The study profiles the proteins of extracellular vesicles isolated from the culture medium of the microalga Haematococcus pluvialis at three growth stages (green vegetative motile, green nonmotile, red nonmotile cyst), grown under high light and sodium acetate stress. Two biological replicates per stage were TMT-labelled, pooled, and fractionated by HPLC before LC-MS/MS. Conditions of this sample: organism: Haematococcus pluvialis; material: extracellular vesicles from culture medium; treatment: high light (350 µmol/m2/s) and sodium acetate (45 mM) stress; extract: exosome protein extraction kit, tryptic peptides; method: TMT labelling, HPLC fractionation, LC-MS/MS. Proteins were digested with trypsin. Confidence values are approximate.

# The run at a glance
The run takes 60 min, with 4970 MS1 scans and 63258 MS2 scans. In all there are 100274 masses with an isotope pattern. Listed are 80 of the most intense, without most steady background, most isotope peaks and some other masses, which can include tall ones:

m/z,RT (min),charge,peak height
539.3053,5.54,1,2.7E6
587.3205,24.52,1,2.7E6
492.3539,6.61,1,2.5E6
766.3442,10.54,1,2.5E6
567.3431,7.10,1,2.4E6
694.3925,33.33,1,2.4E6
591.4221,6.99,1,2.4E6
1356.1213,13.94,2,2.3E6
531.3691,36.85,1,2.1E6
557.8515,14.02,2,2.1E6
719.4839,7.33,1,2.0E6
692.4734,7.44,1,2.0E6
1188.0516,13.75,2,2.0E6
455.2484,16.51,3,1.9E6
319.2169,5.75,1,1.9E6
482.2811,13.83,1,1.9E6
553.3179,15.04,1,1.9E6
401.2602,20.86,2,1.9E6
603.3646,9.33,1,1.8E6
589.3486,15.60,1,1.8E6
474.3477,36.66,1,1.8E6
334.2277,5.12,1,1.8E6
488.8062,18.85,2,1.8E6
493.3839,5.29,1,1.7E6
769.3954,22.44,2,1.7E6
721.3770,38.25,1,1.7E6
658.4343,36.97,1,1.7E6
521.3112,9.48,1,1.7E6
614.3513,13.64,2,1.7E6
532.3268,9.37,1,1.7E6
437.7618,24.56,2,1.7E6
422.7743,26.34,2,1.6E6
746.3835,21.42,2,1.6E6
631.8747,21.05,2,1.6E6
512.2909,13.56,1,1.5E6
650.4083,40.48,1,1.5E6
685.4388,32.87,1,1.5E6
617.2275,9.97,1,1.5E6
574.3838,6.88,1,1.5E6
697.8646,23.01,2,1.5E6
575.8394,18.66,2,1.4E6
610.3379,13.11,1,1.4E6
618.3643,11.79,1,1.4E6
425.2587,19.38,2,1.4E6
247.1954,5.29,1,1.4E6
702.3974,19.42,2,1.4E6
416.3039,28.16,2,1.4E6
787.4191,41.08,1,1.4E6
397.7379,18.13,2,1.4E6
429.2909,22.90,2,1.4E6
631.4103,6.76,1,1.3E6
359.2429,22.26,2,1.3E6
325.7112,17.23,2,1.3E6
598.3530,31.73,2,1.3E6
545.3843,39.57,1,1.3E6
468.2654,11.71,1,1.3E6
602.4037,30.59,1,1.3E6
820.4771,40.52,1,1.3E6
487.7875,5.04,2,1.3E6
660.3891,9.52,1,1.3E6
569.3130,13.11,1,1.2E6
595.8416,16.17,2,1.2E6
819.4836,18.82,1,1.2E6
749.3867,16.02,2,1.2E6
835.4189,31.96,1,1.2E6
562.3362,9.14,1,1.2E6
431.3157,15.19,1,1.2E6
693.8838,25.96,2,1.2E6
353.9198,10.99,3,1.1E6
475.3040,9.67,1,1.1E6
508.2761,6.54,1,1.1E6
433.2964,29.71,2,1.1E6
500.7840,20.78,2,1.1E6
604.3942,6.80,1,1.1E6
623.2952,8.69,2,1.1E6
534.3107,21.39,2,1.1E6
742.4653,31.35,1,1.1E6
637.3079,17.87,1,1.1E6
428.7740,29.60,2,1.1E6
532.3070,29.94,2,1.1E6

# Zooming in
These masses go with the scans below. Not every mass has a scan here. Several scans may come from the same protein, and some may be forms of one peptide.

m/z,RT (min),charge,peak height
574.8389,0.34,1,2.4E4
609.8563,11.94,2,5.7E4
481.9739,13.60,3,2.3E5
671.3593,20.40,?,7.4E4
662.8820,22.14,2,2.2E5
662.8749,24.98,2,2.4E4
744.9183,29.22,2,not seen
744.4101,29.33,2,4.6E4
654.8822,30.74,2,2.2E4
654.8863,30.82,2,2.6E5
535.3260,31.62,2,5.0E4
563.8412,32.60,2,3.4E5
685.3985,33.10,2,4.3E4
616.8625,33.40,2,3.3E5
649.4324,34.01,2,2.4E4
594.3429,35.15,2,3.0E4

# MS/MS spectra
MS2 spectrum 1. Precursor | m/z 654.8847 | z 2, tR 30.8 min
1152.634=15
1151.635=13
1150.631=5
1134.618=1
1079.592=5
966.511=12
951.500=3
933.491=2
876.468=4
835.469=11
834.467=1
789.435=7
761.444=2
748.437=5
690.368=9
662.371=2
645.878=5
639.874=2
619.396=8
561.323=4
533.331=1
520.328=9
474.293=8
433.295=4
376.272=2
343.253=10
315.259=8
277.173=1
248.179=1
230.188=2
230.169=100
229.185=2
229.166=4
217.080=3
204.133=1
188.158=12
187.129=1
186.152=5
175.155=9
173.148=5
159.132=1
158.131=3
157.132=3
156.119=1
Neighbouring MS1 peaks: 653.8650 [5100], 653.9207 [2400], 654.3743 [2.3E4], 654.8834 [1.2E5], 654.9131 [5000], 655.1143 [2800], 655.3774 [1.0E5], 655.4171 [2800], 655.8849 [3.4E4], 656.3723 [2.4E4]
Likeliest peptide: [+229.1629]-LMSEVSGK[+229.1629] 99%
Source protein: 60S acidic ribosomal protein P2 (HaLaN_20224, A0A699ZL16, Haematococcus lacustris)
Fragment assignments:
| m/z | ion |
|---|---|
| 230.169 | cleaved tag |
| 315.259 | a1 |
| 343.253 | b1 |
| 376.272 | y1 |
| 433.295 | y2 |
| 474.293 | b2 |
| 520.328 | y3 |
| 533.331 | a3 |
| 561.323 | b3 |
| 619.396 | y4 |
| 645.878 | parent-18^2+ |
| 662.371 | a4 |
| 690.368 | b4 |
| 748.437 | y5 |
| 761.444 | a5 |
| 789.435 | b5 |
| 835.469 | y6 |
| 876.468 | b6 |
| 933.491 | b7 |
| 966.511 | y7 |

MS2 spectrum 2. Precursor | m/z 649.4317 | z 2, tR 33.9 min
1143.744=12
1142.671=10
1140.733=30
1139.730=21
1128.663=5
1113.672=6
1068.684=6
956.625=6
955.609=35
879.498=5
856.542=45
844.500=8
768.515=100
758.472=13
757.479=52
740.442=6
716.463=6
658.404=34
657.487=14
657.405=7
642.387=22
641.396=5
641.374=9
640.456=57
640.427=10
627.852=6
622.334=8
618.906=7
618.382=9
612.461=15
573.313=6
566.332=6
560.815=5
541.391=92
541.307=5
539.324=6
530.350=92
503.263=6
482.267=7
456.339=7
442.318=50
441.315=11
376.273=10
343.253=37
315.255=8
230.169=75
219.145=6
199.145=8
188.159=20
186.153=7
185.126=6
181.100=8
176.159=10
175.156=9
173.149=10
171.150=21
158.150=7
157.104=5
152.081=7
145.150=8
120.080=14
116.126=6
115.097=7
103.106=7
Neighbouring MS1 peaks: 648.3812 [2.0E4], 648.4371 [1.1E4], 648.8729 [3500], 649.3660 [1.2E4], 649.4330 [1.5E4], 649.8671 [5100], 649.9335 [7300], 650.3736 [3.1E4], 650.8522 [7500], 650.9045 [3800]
Likeliest peptide: [+229.1629]-LVVVQPGK[+229.1629] 90%
Source protein: sphinganine-1-phosphate aldolase (HaLaN_02942, A0A699YDD8, Haematococcus lacustris)
Fragment assignments:
| m/z | ion |
|---|---|
| 171.150 | internal-VV-28 |
| 199.145 | internal-VV |
| 230.169 | cleaved tag |
| 315.255 | a1 |
| 343.253 | b1 |
| 376.273 | y1 |
| 442.318 | b2 |
| 530.350 | y3 |
| 541.391 | b3 |
| 612.461 | a4 |
| 640.427 | parent-18^2+ |
| 640.456 | b4 |
| 641.374 | y4-17 |
| 658.404 | y4 |
| 740.442 | y5-17 |
| 757.479 | y5 |
| 768.515 | b5 |
| 856.542 | y6 |
| 955.609 | y7 |

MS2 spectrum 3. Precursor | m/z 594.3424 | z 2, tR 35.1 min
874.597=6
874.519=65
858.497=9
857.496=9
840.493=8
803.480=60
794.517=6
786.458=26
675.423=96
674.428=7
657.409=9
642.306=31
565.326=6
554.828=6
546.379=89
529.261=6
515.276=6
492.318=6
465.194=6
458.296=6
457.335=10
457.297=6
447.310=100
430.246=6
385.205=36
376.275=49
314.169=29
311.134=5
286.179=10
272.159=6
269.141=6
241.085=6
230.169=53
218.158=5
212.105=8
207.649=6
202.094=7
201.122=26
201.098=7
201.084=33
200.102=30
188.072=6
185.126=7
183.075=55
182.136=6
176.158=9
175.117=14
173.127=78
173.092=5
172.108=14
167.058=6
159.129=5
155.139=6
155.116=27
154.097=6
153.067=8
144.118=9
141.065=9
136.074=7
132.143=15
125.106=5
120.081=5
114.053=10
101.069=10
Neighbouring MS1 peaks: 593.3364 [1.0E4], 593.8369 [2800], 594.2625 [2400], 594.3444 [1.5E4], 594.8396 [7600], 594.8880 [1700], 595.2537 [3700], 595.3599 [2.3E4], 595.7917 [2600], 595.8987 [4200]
Likeliest peptide: [+42.0106]-ASIAQEVAK[+229.1629] 99%
Source protein: FAD-binding oxidoreductase (HaLaN_09468, A0A699YUT4, Haematococcus lacustris)
Fragment assignments:
| m/z | ion |
|---|---|
| 101.069 | imm Q |
| 114.053 | b1 |
| 172.108 | internal-AQ-28 |
| 173.092 | a2 |
| 173.127 | internal-SI-28 |
| 183.075 | b2-18 |
| 185.126 | internal-IA |
| 200.102 | internal-AQ |
| 201.084 | b2 |
| 201.122 | internal-SI |
| 230.169 | cleaved tag |
| 272.159 | internal-SIA |
| 286.179 | a3 |
| 314.169 | b3 |
| 376.275 | y1 |
| 385.205 | b4 |
| 447.310 | y2 |
| 546.379 | y3 |
| 642.306 | b6 |
| 657.409 | y4-18 |
| 675.423 | y4 |
| 786.458 | y5-17 |
| 803.480 | y5 |
| 857.496 | y6-17 |
| 858.497 | y6-17 iso1 |
| 874.519 | y6 |

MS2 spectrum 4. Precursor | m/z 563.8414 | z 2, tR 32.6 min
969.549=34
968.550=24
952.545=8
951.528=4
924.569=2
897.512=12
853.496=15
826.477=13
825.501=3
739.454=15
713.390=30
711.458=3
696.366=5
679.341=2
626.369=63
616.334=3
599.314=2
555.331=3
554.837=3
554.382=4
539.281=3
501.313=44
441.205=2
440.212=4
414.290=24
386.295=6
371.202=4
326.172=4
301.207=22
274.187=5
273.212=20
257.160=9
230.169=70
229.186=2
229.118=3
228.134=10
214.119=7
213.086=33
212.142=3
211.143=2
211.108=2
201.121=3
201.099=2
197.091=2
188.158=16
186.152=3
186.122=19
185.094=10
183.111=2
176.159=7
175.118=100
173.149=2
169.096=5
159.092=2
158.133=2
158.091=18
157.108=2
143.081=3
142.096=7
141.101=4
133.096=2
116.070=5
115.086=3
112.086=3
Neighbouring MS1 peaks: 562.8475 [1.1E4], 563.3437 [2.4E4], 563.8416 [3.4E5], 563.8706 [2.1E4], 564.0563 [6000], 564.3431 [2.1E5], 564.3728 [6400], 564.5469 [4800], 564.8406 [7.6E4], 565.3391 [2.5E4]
Likeliest peptide: [+229.1629]-ALPDINVR 99%
Source protein: assimilatory sulfite reductase (ferredoxin) (HaLaN_28948, A0A6A0AC33, Haematococcus lacustris)
Fragment assignments:
| m/z | ion |
|---|---|
| 112.086 | imm R-17 |
| 157.108 | y1-18 |
| 158.091 | y1-17 |
| 175.118 | y1 |
| 186.122 | internal-NV-28 |
| 201.121 | internal-DI-28 |
| 211.143 | internal-LP |
| 213.086 | internal-PD |
| 214.119 | internal-NV |
| 228.134 | internal-IN |
| 229.118 | internal-DI |
| 230.169 | cleaved tag |
| 257.160 | y2-17 |
| 273.212 | a1 |
| 274.187 | y2 |
| 301.207 | b1 |
| 326.172 | internal-LPD |
| 371.202 | y3-17 |
| 386.295 | a2 |
| 414.290 | b2 |
| 440.212 | internal-PDIN |
| 501.313 | y4 |
| 539.281 | internal-PDINV |
| 554.837 | parent-18^2+ |
| 555.331 | parent-17^2+ |
| 599.314 | y5-17 |
| 616.334 | y5 |
| 626.369 | b4 |
| 696.366 | y6-17 |
| 711.458 | a5 |
| 713.390 | y6 |
| 739.454 | b5 |
| 825.501 | a6 |
| 826.477 | y7 |
| 853.496 | b6 |

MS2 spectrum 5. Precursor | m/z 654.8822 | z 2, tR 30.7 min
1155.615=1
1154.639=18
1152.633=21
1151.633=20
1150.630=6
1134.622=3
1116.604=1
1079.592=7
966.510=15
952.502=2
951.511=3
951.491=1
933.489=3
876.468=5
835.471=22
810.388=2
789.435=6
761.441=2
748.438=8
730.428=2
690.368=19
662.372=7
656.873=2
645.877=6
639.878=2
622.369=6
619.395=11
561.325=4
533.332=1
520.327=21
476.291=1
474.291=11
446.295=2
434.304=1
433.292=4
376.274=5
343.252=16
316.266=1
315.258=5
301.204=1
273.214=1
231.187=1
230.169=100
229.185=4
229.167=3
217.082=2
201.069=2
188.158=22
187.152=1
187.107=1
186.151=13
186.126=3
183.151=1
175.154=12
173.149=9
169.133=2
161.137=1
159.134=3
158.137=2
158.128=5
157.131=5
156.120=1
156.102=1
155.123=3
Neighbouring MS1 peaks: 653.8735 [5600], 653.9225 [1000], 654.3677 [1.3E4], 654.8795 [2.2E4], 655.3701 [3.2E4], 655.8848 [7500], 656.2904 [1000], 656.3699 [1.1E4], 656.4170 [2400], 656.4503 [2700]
The same precursor as scan 1 and at about the same time. Shared peaks include scan 1's b7, y1, y2, y3, y4, y5, y6 and y7.
Likeliest peptide: [+229.1629]-LMSEVSGK[+229.1629] 99%
Source protein: 60S acidic ribosomal protein P2 (HaLaN_20224, A0A699ZL16, Haematococcus lacustris)
Fragment assignments:
| m/z | ion |
|---|---|
| 230.169 | cleaved tag |
| 315.258 | a1 |
| 343.252 | b1 |
| 376.274 | y1 |
| 433.292 | y2 |
| 446.295 | a2 |
| 474.291 | b2 |
| 520.327 | y3 |
| 533.332 | a3 |
| 561.325 | b3 |
| 619.395 | y4 |
| 645.877 | parent-18^2+ |
| 662.372 | a4 |
| 690.368 | b4 |
| 730.428 | y5-18 |
| 748.438 | y5 |
| 761.441 | a5 |
| 789.435 | b5 |
| 835.471 | y6 |
| 876.468 | b6 |
| 933.489 | b7 |
| 966.510 | y7 |

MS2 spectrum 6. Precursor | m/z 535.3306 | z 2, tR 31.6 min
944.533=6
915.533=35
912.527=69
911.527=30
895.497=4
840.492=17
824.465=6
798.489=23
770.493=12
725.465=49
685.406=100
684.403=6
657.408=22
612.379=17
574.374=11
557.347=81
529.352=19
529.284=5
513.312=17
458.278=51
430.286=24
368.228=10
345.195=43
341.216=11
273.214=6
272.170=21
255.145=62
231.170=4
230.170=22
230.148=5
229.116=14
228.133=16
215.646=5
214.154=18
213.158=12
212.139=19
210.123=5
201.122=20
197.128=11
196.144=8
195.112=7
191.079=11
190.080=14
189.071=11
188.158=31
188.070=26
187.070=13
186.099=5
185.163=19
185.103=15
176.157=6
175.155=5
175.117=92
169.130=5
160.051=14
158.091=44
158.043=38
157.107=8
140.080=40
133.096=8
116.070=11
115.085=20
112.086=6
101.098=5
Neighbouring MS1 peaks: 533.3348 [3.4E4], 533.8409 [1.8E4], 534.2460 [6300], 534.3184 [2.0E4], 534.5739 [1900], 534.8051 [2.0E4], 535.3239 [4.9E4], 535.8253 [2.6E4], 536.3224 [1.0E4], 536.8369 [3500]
Likeliest peptide: [+229.1629]-DLVQIPR 80%; alternatively other 20%
Source protein: Uncharacterized protein (HaLaN_11812, A0A699Z210, Haematococcus lacustris), if the peptide is right
Fragment assignments:
| m/z | ion |
|---|---|
| 112.086 | imm R-17 |
| 157.107 | y1-18 |
| 158.091 | y1-17 |
| 175.117 | y1 |
| 185.163 | internal-LV-28 |
| 213.158 | internal-LV |
| 228.133 | internal-VQ |
| 230.170 | cleaved tag |
| 255.145 | y2-17 |
| 272.170 | y2 |
| 341.216 | internal-LVQ |
| 345.195 | b1 |
| 368.228 | y3-17 |
| 430.286 | a2 |
| 458.278 | b2 |
| 513.312 | y4 |
| 529.352 | a3 |
| 557.347 | b3 |
| 612.379 | y5 |
| 657.408 | a4 |
| 685.406 | b4 |
| 725.465 | y6 |
| 770.493 | a5 |
| 798.489 | b5 |

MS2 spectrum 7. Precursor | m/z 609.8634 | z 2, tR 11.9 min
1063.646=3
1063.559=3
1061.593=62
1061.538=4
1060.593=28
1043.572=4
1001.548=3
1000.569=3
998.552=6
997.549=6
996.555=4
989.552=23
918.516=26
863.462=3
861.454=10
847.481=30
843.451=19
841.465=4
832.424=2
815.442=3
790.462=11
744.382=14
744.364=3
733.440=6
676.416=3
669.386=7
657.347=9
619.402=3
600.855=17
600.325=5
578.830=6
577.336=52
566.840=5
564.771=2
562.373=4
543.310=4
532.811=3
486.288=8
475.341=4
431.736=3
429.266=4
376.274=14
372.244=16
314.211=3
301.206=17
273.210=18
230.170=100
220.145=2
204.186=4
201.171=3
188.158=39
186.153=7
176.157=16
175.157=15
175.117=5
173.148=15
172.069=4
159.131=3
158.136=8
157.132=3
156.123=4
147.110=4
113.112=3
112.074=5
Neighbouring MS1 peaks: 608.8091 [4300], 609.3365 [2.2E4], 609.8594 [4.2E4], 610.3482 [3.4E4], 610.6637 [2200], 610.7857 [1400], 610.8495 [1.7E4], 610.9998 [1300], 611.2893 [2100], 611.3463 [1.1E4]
Likeliest peptide: [+229.1629]-AAGGGGGSVK[+229.1629] 99%
Source protein: LIM zinc-binding domain-containing protein (HaLaN_06637, A0A699YU02, Haematococcus lacustris)
Fragment assignments:
| m/z | ion |
|---|---|
| 230.170 | cleaved tag |
| 273.210 | a1 |
| 301.206 | b1 |
| 372.244 | b2 |
| 376.274 | y1 |
| 429.266 | b3 |
| 475.341 | y2 |
| 486.288 | b4 |
| 543.310 | b5 |
| 562.373 | y3 |
| 600.325 | b6 |
| 600.855 | parent-18^2+ |
| 619.402 | y4 |
| 657.347 | b7 |
| 676.416 | y5 |
| 733.440 | y6 |
| 744.382 | b8 |
| 790.462 | y7 |
| 843.451 | b9 |
| 847.481 | y8 |
| 918.516 | y9 |

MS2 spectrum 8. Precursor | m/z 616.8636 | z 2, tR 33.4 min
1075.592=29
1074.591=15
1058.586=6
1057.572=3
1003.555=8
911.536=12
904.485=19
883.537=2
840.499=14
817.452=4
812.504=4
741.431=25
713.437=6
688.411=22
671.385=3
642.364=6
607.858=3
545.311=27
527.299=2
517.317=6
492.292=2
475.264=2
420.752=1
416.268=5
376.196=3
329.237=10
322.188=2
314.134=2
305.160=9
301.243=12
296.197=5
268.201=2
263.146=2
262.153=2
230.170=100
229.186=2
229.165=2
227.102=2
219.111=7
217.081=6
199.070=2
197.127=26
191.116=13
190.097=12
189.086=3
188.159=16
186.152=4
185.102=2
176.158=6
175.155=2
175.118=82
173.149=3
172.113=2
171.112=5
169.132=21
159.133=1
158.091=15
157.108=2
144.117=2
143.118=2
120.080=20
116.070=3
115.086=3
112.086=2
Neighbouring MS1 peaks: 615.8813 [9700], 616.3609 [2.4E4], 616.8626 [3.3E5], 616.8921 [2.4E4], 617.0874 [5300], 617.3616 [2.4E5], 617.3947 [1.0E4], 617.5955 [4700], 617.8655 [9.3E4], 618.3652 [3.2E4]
Likeliest peptide: [+229.1629]-VSEPVVAFR 99%
Source protein: Elongation factor (HaLaN_31054, A0A6A0AI27, Haematococcus lacustris)
Fragment assignments:
| m/z | ion |
|---|---|
| 112.086 | imm R-17 |
| 120.080 | imm F |
| 143.118 | internal-VA-28 |
| 157.108 | y1-18 |
| 158.091 | y1-17 |
| 169.132 | internal-PV-28 |
| 171.112 | internal-VA |
| 175.118 | y1 |
| 189.086 | internal-SE-28 |
| 191.116 | internal-AF-28 |
| 197.127 | internal-PV |
| 199.070 | internal-SE-18 |
| 217.081 | internal-SE |
| 219.111 | internal-AF |
| 227.102 | internal-EP |
| 230.170 | cleaved tag |
| 296.197 | internal-PVV |
| 301.243 | a1 |
| 305.160 | y2-17 |
| 314.134 | internal-SEP |
| 322.188 | y2 |
| 329.237 | b1 |
| 376.196 | y3-17 |
| 416.268 | b2 |
| 475.264 | y4-17 |
| 492.292 | y4 |
| 517.317 | a3 |
| 527.299 | b3-18 |
| 545.311 | b3 |
| 607.858 | parent-18^2+ |
| 642.364 | b4 |
| 671.385 | y6-17 |
| 688.411 | y6 |
| 713.437 | a5 |
| 741.431 | b5 |
| 812.504 | a6 |
| 817.452 | y7 |
| 840.499 | b6 |
| 883.537 | a7 |
| 904.485 | y8 |
| 911.536 | b7 |

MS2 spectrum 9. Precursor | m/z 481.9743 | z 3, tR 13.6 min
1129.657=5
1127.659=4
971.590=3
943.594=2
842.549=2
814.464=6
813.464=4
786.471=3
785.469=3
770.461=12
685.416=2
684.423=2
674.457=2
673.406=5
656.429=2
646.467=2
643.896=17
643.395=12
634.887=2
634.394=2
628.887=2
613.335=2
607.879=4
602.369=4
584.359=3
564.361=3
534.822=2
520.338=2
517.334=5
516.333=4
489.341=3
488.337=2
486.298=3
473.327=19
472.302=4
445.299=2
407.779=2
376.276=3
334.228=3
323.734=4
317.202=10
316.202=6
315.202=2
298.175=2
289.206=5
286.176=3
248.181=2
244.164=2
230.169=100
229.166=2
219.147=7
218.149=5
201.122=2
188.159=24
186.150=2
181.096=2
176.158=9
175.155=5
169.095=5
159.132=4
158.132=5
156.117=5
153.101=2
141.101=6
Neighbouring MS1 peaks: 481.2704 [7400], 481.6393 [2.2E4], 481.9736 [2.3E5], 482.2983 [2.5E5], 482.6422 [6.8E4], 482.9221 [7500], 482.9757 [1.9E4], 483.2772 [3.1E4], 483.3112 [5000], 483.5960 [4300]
Likeliest peptide: [+229.1629]-SK[+229.1629]PAEPK[+229.1629] 99%
Source protein: Ribosomal_L18_c domain-containing protein (HaLaN_00015, A0A699YEM8, Haematococcus lacustris)
Fragment assignments:
| m/z | ion |
|---|---|
| 230.169 | cleaved tag |
| 289.206 | a1 |
| 317.202 | b1 |
| 376.276 | y1 |
| 473.327 | y2 |
| 486.298 | b5^2+ |
| 534.822 | b6^2+ |
| 564.361 | y6^2+ |
| 584.359 | y3-18 |
| 602.369 | y3 |
| 646.467 | a2 |
| 673.406 | y4 |
| 674.457 | b2 |
| 770.461 | y5 |
| 842.549 | b4 |
| 943.594 | a5 |
| 971.590 | b5 |

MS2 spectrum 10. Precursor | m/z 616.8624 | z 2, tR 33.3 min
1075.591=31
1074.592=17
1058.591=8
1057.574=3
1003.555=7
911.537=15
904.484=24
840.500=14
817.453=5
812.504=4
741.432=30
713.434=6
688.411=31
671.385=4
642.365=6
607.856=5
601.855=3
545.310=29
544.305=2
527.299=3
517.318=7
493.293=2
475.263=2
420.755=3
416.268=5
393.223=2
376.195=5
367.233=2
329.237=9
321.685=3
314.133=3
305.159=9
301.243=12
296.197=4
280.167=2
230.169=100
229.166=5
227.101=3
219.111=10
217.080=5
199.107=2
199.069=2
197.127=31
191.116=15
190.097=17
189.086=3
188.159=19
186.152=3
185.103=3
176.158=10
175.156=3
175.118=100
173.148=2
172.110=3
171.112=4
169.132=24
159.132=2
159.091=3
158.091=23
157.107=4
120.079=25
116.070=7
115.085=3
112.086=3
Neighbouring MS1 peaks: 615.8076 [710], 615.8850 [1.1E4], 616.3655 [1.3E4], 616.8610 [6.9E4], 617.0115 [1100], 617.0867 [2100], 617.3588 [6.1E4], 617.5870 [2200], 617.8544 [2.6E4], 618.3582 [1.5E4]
The same precursor as scan 8 and at about the same time. Recurring here: that scan's b4, b5, b6, b7, y1, y6, y7 and y8.
Likeliest peptide: [+229.1629]-VSEPVVAFR 99%
Source protein: Elongation factor (HaLaN_31054, A0A6A0AI27, Haematococcus lacustris)
Fragment assignments:
| m/z | ion |
|---|---|
| 112.086 | imm R-17 |
| 120.079 | imm F |
| 157.107 | y1-18 |
| 158.091 | y1-17 |
| 169.132 | internal-PV-28 |
| 171.112 | internal-VA |
| 175.118 | y1 |
| 189.086 | internal-SE-28 |
| 191.116 | internal-AF-28 |
| 197.127 | internal-PV |
| 199.069 | internal-SE-18 |
| 199.107 | internal-EP-28 |
| 217.080 | internal-SE |
| 219.111 | internal-AF |
| 227.101 | internal-EP |
| 230.169 | cleaved tag |
| 296.197 | internal-PVV |
| 301.243 | a1 |
| 305.159 | y2-17 |
| 314.133 | internal-SEP |
| 329.237 | b1 |
| 367.233 | internal-PVVA |
| 376.195 | y3-17 |
| 393.223 | y3 |
| 416.268 | b2 |
| 475.263 | y4-17 |
| 517.318 | a3 |
| 527.299 | b3-18 |
| 545.310 | b3 |
| 607.856 | parent-18^2+ |
| 642.365 | b4 |
| 671.385 | y6-17 |
| 688.411 | y6 |
| 713.434 | a5 |
| 741.432 | b5 |
| 812.504 | a6 |
| 817.453 | y7 |
| 840.500 | b6 |
| 904.484 | y8 |
| 911.537 | b7 |

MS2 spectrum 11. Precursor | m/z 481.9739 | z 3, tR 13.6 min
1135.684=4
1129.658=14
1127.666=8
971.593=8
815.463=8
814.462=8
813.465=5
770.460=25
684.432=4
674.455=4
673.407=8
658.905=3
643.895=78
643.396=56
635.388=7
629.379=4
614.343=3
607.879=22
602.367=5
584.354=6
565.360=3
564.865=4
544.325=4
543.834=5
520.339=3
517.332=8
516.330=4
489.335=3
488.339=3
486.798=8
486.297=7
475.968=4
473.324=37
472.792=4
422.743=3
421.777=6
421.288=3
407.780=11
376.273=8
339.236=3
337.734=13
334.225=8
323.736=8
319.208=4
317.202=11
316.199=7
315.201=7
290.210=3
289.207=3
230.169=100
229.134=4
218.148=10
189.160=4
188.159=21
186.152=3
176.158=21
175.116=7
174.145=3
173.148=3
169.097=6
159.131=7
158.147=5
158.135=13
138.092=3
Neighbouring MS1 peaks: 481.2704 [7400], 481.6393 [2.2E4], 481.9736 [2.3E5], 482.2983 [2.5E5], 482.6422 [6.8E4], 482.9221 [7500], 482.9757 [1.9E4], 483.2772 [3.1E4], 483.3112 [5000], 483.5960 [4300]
Same precursor as scan 9 and at about the same time. Shared peaks include scan 9's b2, b5, b5^2+, y1, y2, y3, y4 and y5.
Likeliest peptide: [+229.1629]-SK[+229.1629]PAEPK[+229.1629] 99%
Source protein: Ribosomal_L18_c domain-containing protein (HaLaN_00015, A0A699YEM8, Haematococcus lacustris)
Fragment assignments:
| m/z | ion |
|---|---|
| 230.169 | cleaved tag |
| 289.207 | a1 |
| 317.202 | b1 |
| 337.734 | b2^2+ |
| 376.273 | y1 |
| 421.777 | b4^2+ |
| 473.324 | y2 |
| 475.968 | parent-18^3+ |
| 486.297 | b5^2+ |
| 584.354 | y3-18 |
| 602.367 | y3 |
| 673.407 | y4 |
| 674.455 | b2 |
| 770.460 | y5 |
| 971.593 | b5 |

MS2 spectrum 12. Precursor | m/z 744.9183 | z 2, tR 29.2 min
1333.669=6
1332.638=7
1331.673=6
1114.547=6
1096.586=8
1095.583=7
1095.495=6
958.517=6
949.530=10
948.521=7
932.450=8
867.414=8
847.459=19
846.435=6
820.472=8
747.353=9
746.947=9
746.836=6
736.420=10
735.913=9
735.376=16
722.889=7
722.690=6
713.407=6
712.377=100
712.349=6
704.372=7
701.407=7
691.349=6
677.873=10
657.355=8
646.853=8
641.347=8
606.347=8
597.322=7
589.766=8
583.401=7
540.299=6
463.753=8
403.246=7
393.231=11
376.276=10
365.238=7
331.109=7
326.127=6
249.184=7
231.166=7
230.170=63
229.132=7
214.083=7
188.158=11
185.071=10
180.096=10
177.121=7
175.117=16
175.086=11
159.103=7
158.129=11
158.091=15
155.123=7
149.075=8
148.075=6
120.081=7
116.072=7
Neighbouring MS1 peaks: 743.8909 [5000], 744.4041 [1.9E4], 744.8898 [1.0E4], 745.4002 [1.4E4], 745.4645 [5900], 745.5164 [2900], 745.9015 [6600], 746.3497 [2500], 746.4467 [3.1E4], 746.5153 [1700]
Likeliest peptide: [+229.1629]-YFTPTSADK[+229.1629] as its M+1 isotope 30%; alternatively other 70%
Source protein: (2Fe-2S)-binding protein (HaLaN_17394, A0A699ZL47, Haematococcus lacustris), if the peptide is right
Fragment assignments:
| m/z | ion |
|---|---|
| 120.081 | imm F |
| 230.170 | cleaved tag |
| 365.238 | a1 |
| 376.276 | y1 |
| 393.231 | b1 |
| 540.299 | b2 |
| 641.347 | b3 |
| 847.459 | y6 |
| 948.521 | y7 |
| 949.530 | y7 iso1 |
| 1095.583 | y8 |
| 1096.586 | y8 iso1 |

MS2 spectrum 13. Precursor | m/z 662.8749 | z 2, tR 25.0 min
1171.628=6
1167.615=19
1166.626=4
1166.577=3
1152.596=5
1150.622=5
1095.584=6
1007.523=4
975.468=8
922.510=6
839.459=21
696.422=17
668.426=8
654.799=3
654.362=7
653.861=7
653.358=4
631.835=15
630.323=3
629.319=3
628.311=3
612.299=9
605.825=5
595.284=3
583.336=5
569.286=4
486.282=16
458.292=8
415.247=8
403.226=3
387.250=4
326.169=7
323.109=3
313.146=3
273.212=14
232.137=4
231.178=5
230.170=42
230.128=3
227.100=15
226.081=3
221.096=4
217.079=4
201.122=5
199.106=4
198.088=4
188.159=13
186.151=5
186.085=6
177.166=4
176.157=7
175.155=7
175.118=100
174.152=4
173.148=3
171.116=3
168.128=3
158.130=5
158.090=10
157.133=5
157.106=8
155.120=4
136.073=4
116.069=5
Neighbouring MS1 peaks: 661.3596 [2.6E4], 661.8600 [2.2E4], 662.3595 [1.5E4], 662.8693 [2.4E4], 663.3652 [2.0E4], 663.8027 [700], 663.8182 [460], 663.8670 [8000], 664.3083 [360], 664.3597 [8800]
Likeliest peptide: [+229.1629]-ANAPLPEVER 98%
Source protein: (2Fe-2S)-binding protein (HaLaN_17394, A0A699ZL47, Haematococcus lacustris)
Fragment assignments:
| m/z | ion |
|---|---|
| 157.106 | y1-18 |
| 158.090 | y1-17 |
| 175.118 | y1 |
| 186.085 | internal-NA |
| 199.106 | internal-PE-28 |
| 227.100 | internal-PE |
| 230.170 | cleaved tag |
| 273.212 | a1 |
| 326.169 | internal-PEV |
| 387.250 | a2 |
| 403.226 | y3 |
| 415.247 | b2 |
| 458.292 | a3 |
| 486.282 | b3 |
| 583.336 | b4 |
| 612.299 | y5-17 |
| 629.319 | y5 |
| 653.861 | parent-18^2+ |
| 654.362 | parent-17^2+ |
| 668.426 | a5 |
| 696.422 | b5 |
| 839.459 | y7 |
| 922.510 | b7 |
| 1150.622 | b9 |

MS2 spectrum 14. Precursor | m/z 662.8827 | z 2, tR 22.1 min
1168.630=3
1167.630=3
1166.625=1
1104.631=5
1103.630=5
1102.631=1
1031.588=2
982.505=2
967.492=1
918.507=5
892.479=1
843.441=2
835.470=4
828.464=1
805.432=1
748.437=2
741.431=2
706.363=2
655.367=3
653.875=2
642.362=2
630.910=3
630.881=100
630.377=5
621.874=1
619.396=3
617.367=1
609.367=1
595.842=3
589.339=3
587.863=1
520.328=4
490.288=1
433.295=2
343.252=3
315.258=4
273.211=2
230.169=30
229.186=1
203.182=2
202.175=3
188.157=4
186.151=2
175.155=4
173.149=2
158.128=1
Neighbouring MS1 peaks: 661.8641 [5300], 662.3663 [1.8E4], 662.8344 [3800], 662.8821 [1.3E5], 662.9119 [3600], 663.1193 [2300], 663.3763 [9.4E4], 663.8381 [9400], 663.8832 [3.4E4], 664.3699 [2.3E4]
Relative to scan 1, the neutral mass is about 16.00 Da heavier. The peaks in common include scan 1's b1, y2, y3, y4, y5 and y6. Moved by the same mass: scan 1's b2 to 490.288, b4 to 706.363, b5 to 805.432, y7 to 982.505.
Likeliest peptide: [+229.1629]-LM[+15.9949]SEVSGK[+229.1629] 90%
Source protein: 60S acidic ribosomal protein P2 (HaLaN_20224, A0A699ZL16, Haematococcus lacustris)
Fragment assignments:
| m/z | ion |
|---|---|
| 230.169 | cleaved tag |
| 315.258 | a1 |
| 343.252 | b1 |
| 433.295 | y2 |
| 490.288 | b2 |
| 520.328 | y3 |
| 619.396 | y4 |
| 630.881 | parent-64^2+ |
| 642.362 | b4-64 |
| 653.875 | parent-18^2+ |
| 706.363 | b4 |
| 741.431 | b5-64 |
| 748.437 | y5 |
| 805.432 | b5 |
| 828.464 | b6-64 |
| 835.470 | y6 |
| 918.507 | y7-64 |
| 982.505 | y7 |

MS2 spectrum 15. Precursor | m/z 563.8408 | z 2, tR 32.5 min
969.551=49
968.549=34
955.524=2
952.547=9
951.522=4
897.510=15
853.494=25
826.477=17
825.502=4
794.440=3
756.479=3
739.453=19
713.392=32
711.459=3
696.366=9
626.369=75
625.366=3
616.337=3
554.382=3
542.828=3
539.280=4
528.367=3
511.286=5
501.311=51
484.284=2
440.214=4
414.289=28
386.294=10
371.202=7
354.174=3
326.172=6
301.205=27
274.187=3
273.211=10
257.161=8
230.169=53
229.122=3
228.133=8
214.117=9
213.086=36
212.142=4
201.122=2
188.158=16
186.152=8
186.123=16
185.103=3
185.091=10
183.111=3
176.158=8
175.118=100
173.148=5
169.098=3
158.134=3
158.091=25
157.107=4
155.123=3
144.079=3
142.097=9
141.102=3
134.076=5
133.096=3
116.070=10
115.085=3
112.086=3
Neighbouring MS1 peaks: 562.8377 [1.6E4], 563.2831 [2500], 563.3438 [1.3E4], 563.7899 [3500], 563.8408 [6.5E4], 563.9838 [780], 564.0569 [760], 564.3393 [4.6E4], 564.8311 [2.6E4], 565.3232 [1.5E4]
Same precursor as scan 4 and at about the same time. Shared peaks include that scan's b5, b6, y1, y2, y4, y5, y6 and y7.
Likeliest peptide: [+229.1629]-ALPDINVR 99%
Source protein: assimilatory sulfite reductase (ferredoxin) (HaLaN_28948, A0A6A0AC33, Haematococcus lacustris)
Fragment assignments:
| m/z | ion |
|---|---|
| 112.086 | imm R-17 |
| 157.107 | y1-18 |
| 158.091 | y1-17 |
| 175.118 | y1 |
| 185.091 | internal-PD-28 |
| 186.123 | internal-NV-28 |
| 213.086 | internal-PD |
| 214.117 | internal-NV |
| 228.133 | internal-IN |
| 230.169 | cleaved tag |
| 257.161 | y2-17 |
| 273.211 | a1 |
| 274.187 | y2 |
| 301.205 | b1 |
| 326.172 | internal-LPD |
| 371.202 | y3-17 |
| 386.294 | a2 |
| 414.289 | b2 |
| 440.214 | internal-PDIN |
| 484.284 | y4-17 |
| 501.311 | y4 |
| 539.280 | internal-PDINV |
| 616.337 | y5 |
| 626.369 | b4 |
| 696.366 | y6-17 |
| 711.459 | a5 |
| 713.392 | y6 |
| 739.453 | b5 |
| 825.502 | a6 |
| 826.477 | y7 |
| 853.494 | b6 |

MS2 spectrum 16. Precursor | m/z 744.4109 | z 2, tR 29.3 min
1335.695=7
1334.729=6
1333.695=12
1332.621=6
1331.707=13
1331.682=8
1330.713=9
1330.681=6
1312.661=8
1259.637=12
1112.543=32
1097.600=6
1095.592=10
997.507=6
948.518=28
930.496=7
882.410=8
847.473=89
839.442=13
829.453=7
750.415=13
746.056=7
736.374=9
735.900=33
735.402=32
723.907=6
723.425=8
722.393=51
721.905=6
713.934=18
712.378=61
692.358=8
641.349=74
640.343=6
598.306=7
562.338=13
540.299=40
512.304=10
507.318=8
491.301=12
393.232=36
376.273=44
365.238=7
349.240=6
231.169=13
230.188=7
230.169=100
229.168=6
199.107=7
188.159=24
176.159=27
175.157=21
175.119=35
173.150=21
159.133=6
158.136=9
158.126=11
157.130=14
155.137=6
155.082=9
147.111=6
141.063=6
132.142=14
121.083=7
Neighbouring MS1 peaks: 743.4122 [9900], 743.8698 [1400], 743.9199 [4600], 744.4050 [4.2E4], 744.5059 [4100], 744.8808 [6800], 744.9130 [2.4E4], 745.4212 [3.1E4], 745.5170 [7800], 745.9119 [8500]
Likeliest peptide: [+229.1629]-YFTPTSADK[+229.1629] 99%
Source protein: (2Fe-2S)-binding protein (HaLaN_17394, A0A699ZL47, Haematococcus lacustris)
Fragment assignments:
| m/z | ion |
|---|---|
| 199.107 | internal-TP |
| 230.169 | cleaved tag |
| 365.238 | a1 |
| 376.273 | y1 |
| 393.232 | b1 |
| 491.301 | y2 |
| 512.304 | a2 |
| 540.299 | b2 |
| 562.338 | y3 |
| 641.349 | b3 |
| 735.402 | parent-18^2+ |
| 735.900 | parent-17^2+ |
| 750.415 | y5 |
| 829.453 | y6-18 |
| 839.442 | b5 |
| 847.473 | y6 |
| 930.496 | y7-18 |
| 948.518 | y7 |
| 997.507 | b7 |
| 1095.592 | y8 |
| 1112.543 | b8 |

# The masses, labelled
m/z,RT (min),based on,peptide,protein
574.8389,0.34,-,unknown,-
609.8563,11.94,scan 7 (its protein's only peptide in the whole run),[+229.1629]-AAGGGGGSVK[+229.1629],LIM zinc-binding domain-containing protein (A0A699YU02) (rests on one peptide)
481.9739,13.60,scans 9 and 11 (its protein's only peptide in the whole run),[+229.1629]-SK[+229.1629]PAEPK[+229.1629],Ribosomal_L18_c domain-containing protein (A0A699YEM8) (rests on one peptide)
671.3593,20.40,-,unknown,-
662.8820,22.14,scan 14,[+229.1629]-LM[+15.9949]SEVSGK[+229.1629],60S acidic ribosomal protein P2 (A0A699ZL16)
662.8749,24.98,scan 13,[+229.1629]-ANAPLPEVER,(2Fe-2S)-binding protein (A0A699ZL47)
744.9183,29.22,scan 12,[+229.1629]-YFTPTSADK[+229.1629] as its M+1 isotope (only a guess),"(2Fe-2S)-binding protein (A0A699ZL47), if the peptide is right"
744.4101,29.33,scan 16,[+229.1629]-YFTPTSADK[+229.1629],(2Fe-2S)-binding protein (A0A699ZL47)
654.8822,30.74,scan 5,[+229.1629]-LMSEVSGK[+229.1629],60S acidic ribosomal protein P2 (A0A699ZL16)
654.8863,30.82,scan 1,[+229.1629]-LMSEVSGK[+229.1629],60S acidic ribosomal protein P2 (A0A699ZL16)
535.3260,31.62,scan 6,[+229.1629]-DLVQIPR (uncertain),"Uncharacterized protein (A0A699Z210), if the peptide is right"
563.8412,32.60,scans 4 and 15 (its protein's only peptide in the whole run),[+229.1629]-ALPDINVR,assimilatory sulfite reductase (ferredoxin) (A0A6A0AC33) (rests on one peptide)
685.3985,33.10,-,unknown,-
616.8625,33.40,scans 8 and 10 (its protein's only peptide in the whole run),[+229.1629]-VSEPVVAFR,Elongation factor (A0A6A0AI27) (rests on one peptide)
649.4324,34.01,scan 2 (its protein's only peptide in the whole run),[+229.1629]-LVVVQPGK[+229.1629],sphinganine-1-phosphate aldolase (A0A699YDD8) (rests on one peptide)
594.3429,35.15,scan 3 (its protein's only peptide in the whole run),[+42.0106]-ASIAQEVAK[+229.1629],FAD-binding oxidoreductase (A0A699YUT4) (rests on one peptide)

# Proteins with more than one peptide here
- Scans 13 and 16: 2 peptides of (2Fe-2S)-binding protein (HaLaN_17394, A0A699ZL47, Haematococcus lacustris). These scans cover residues 311-319 and 343-352 of its 410 residues. Scan 12 may belong here too.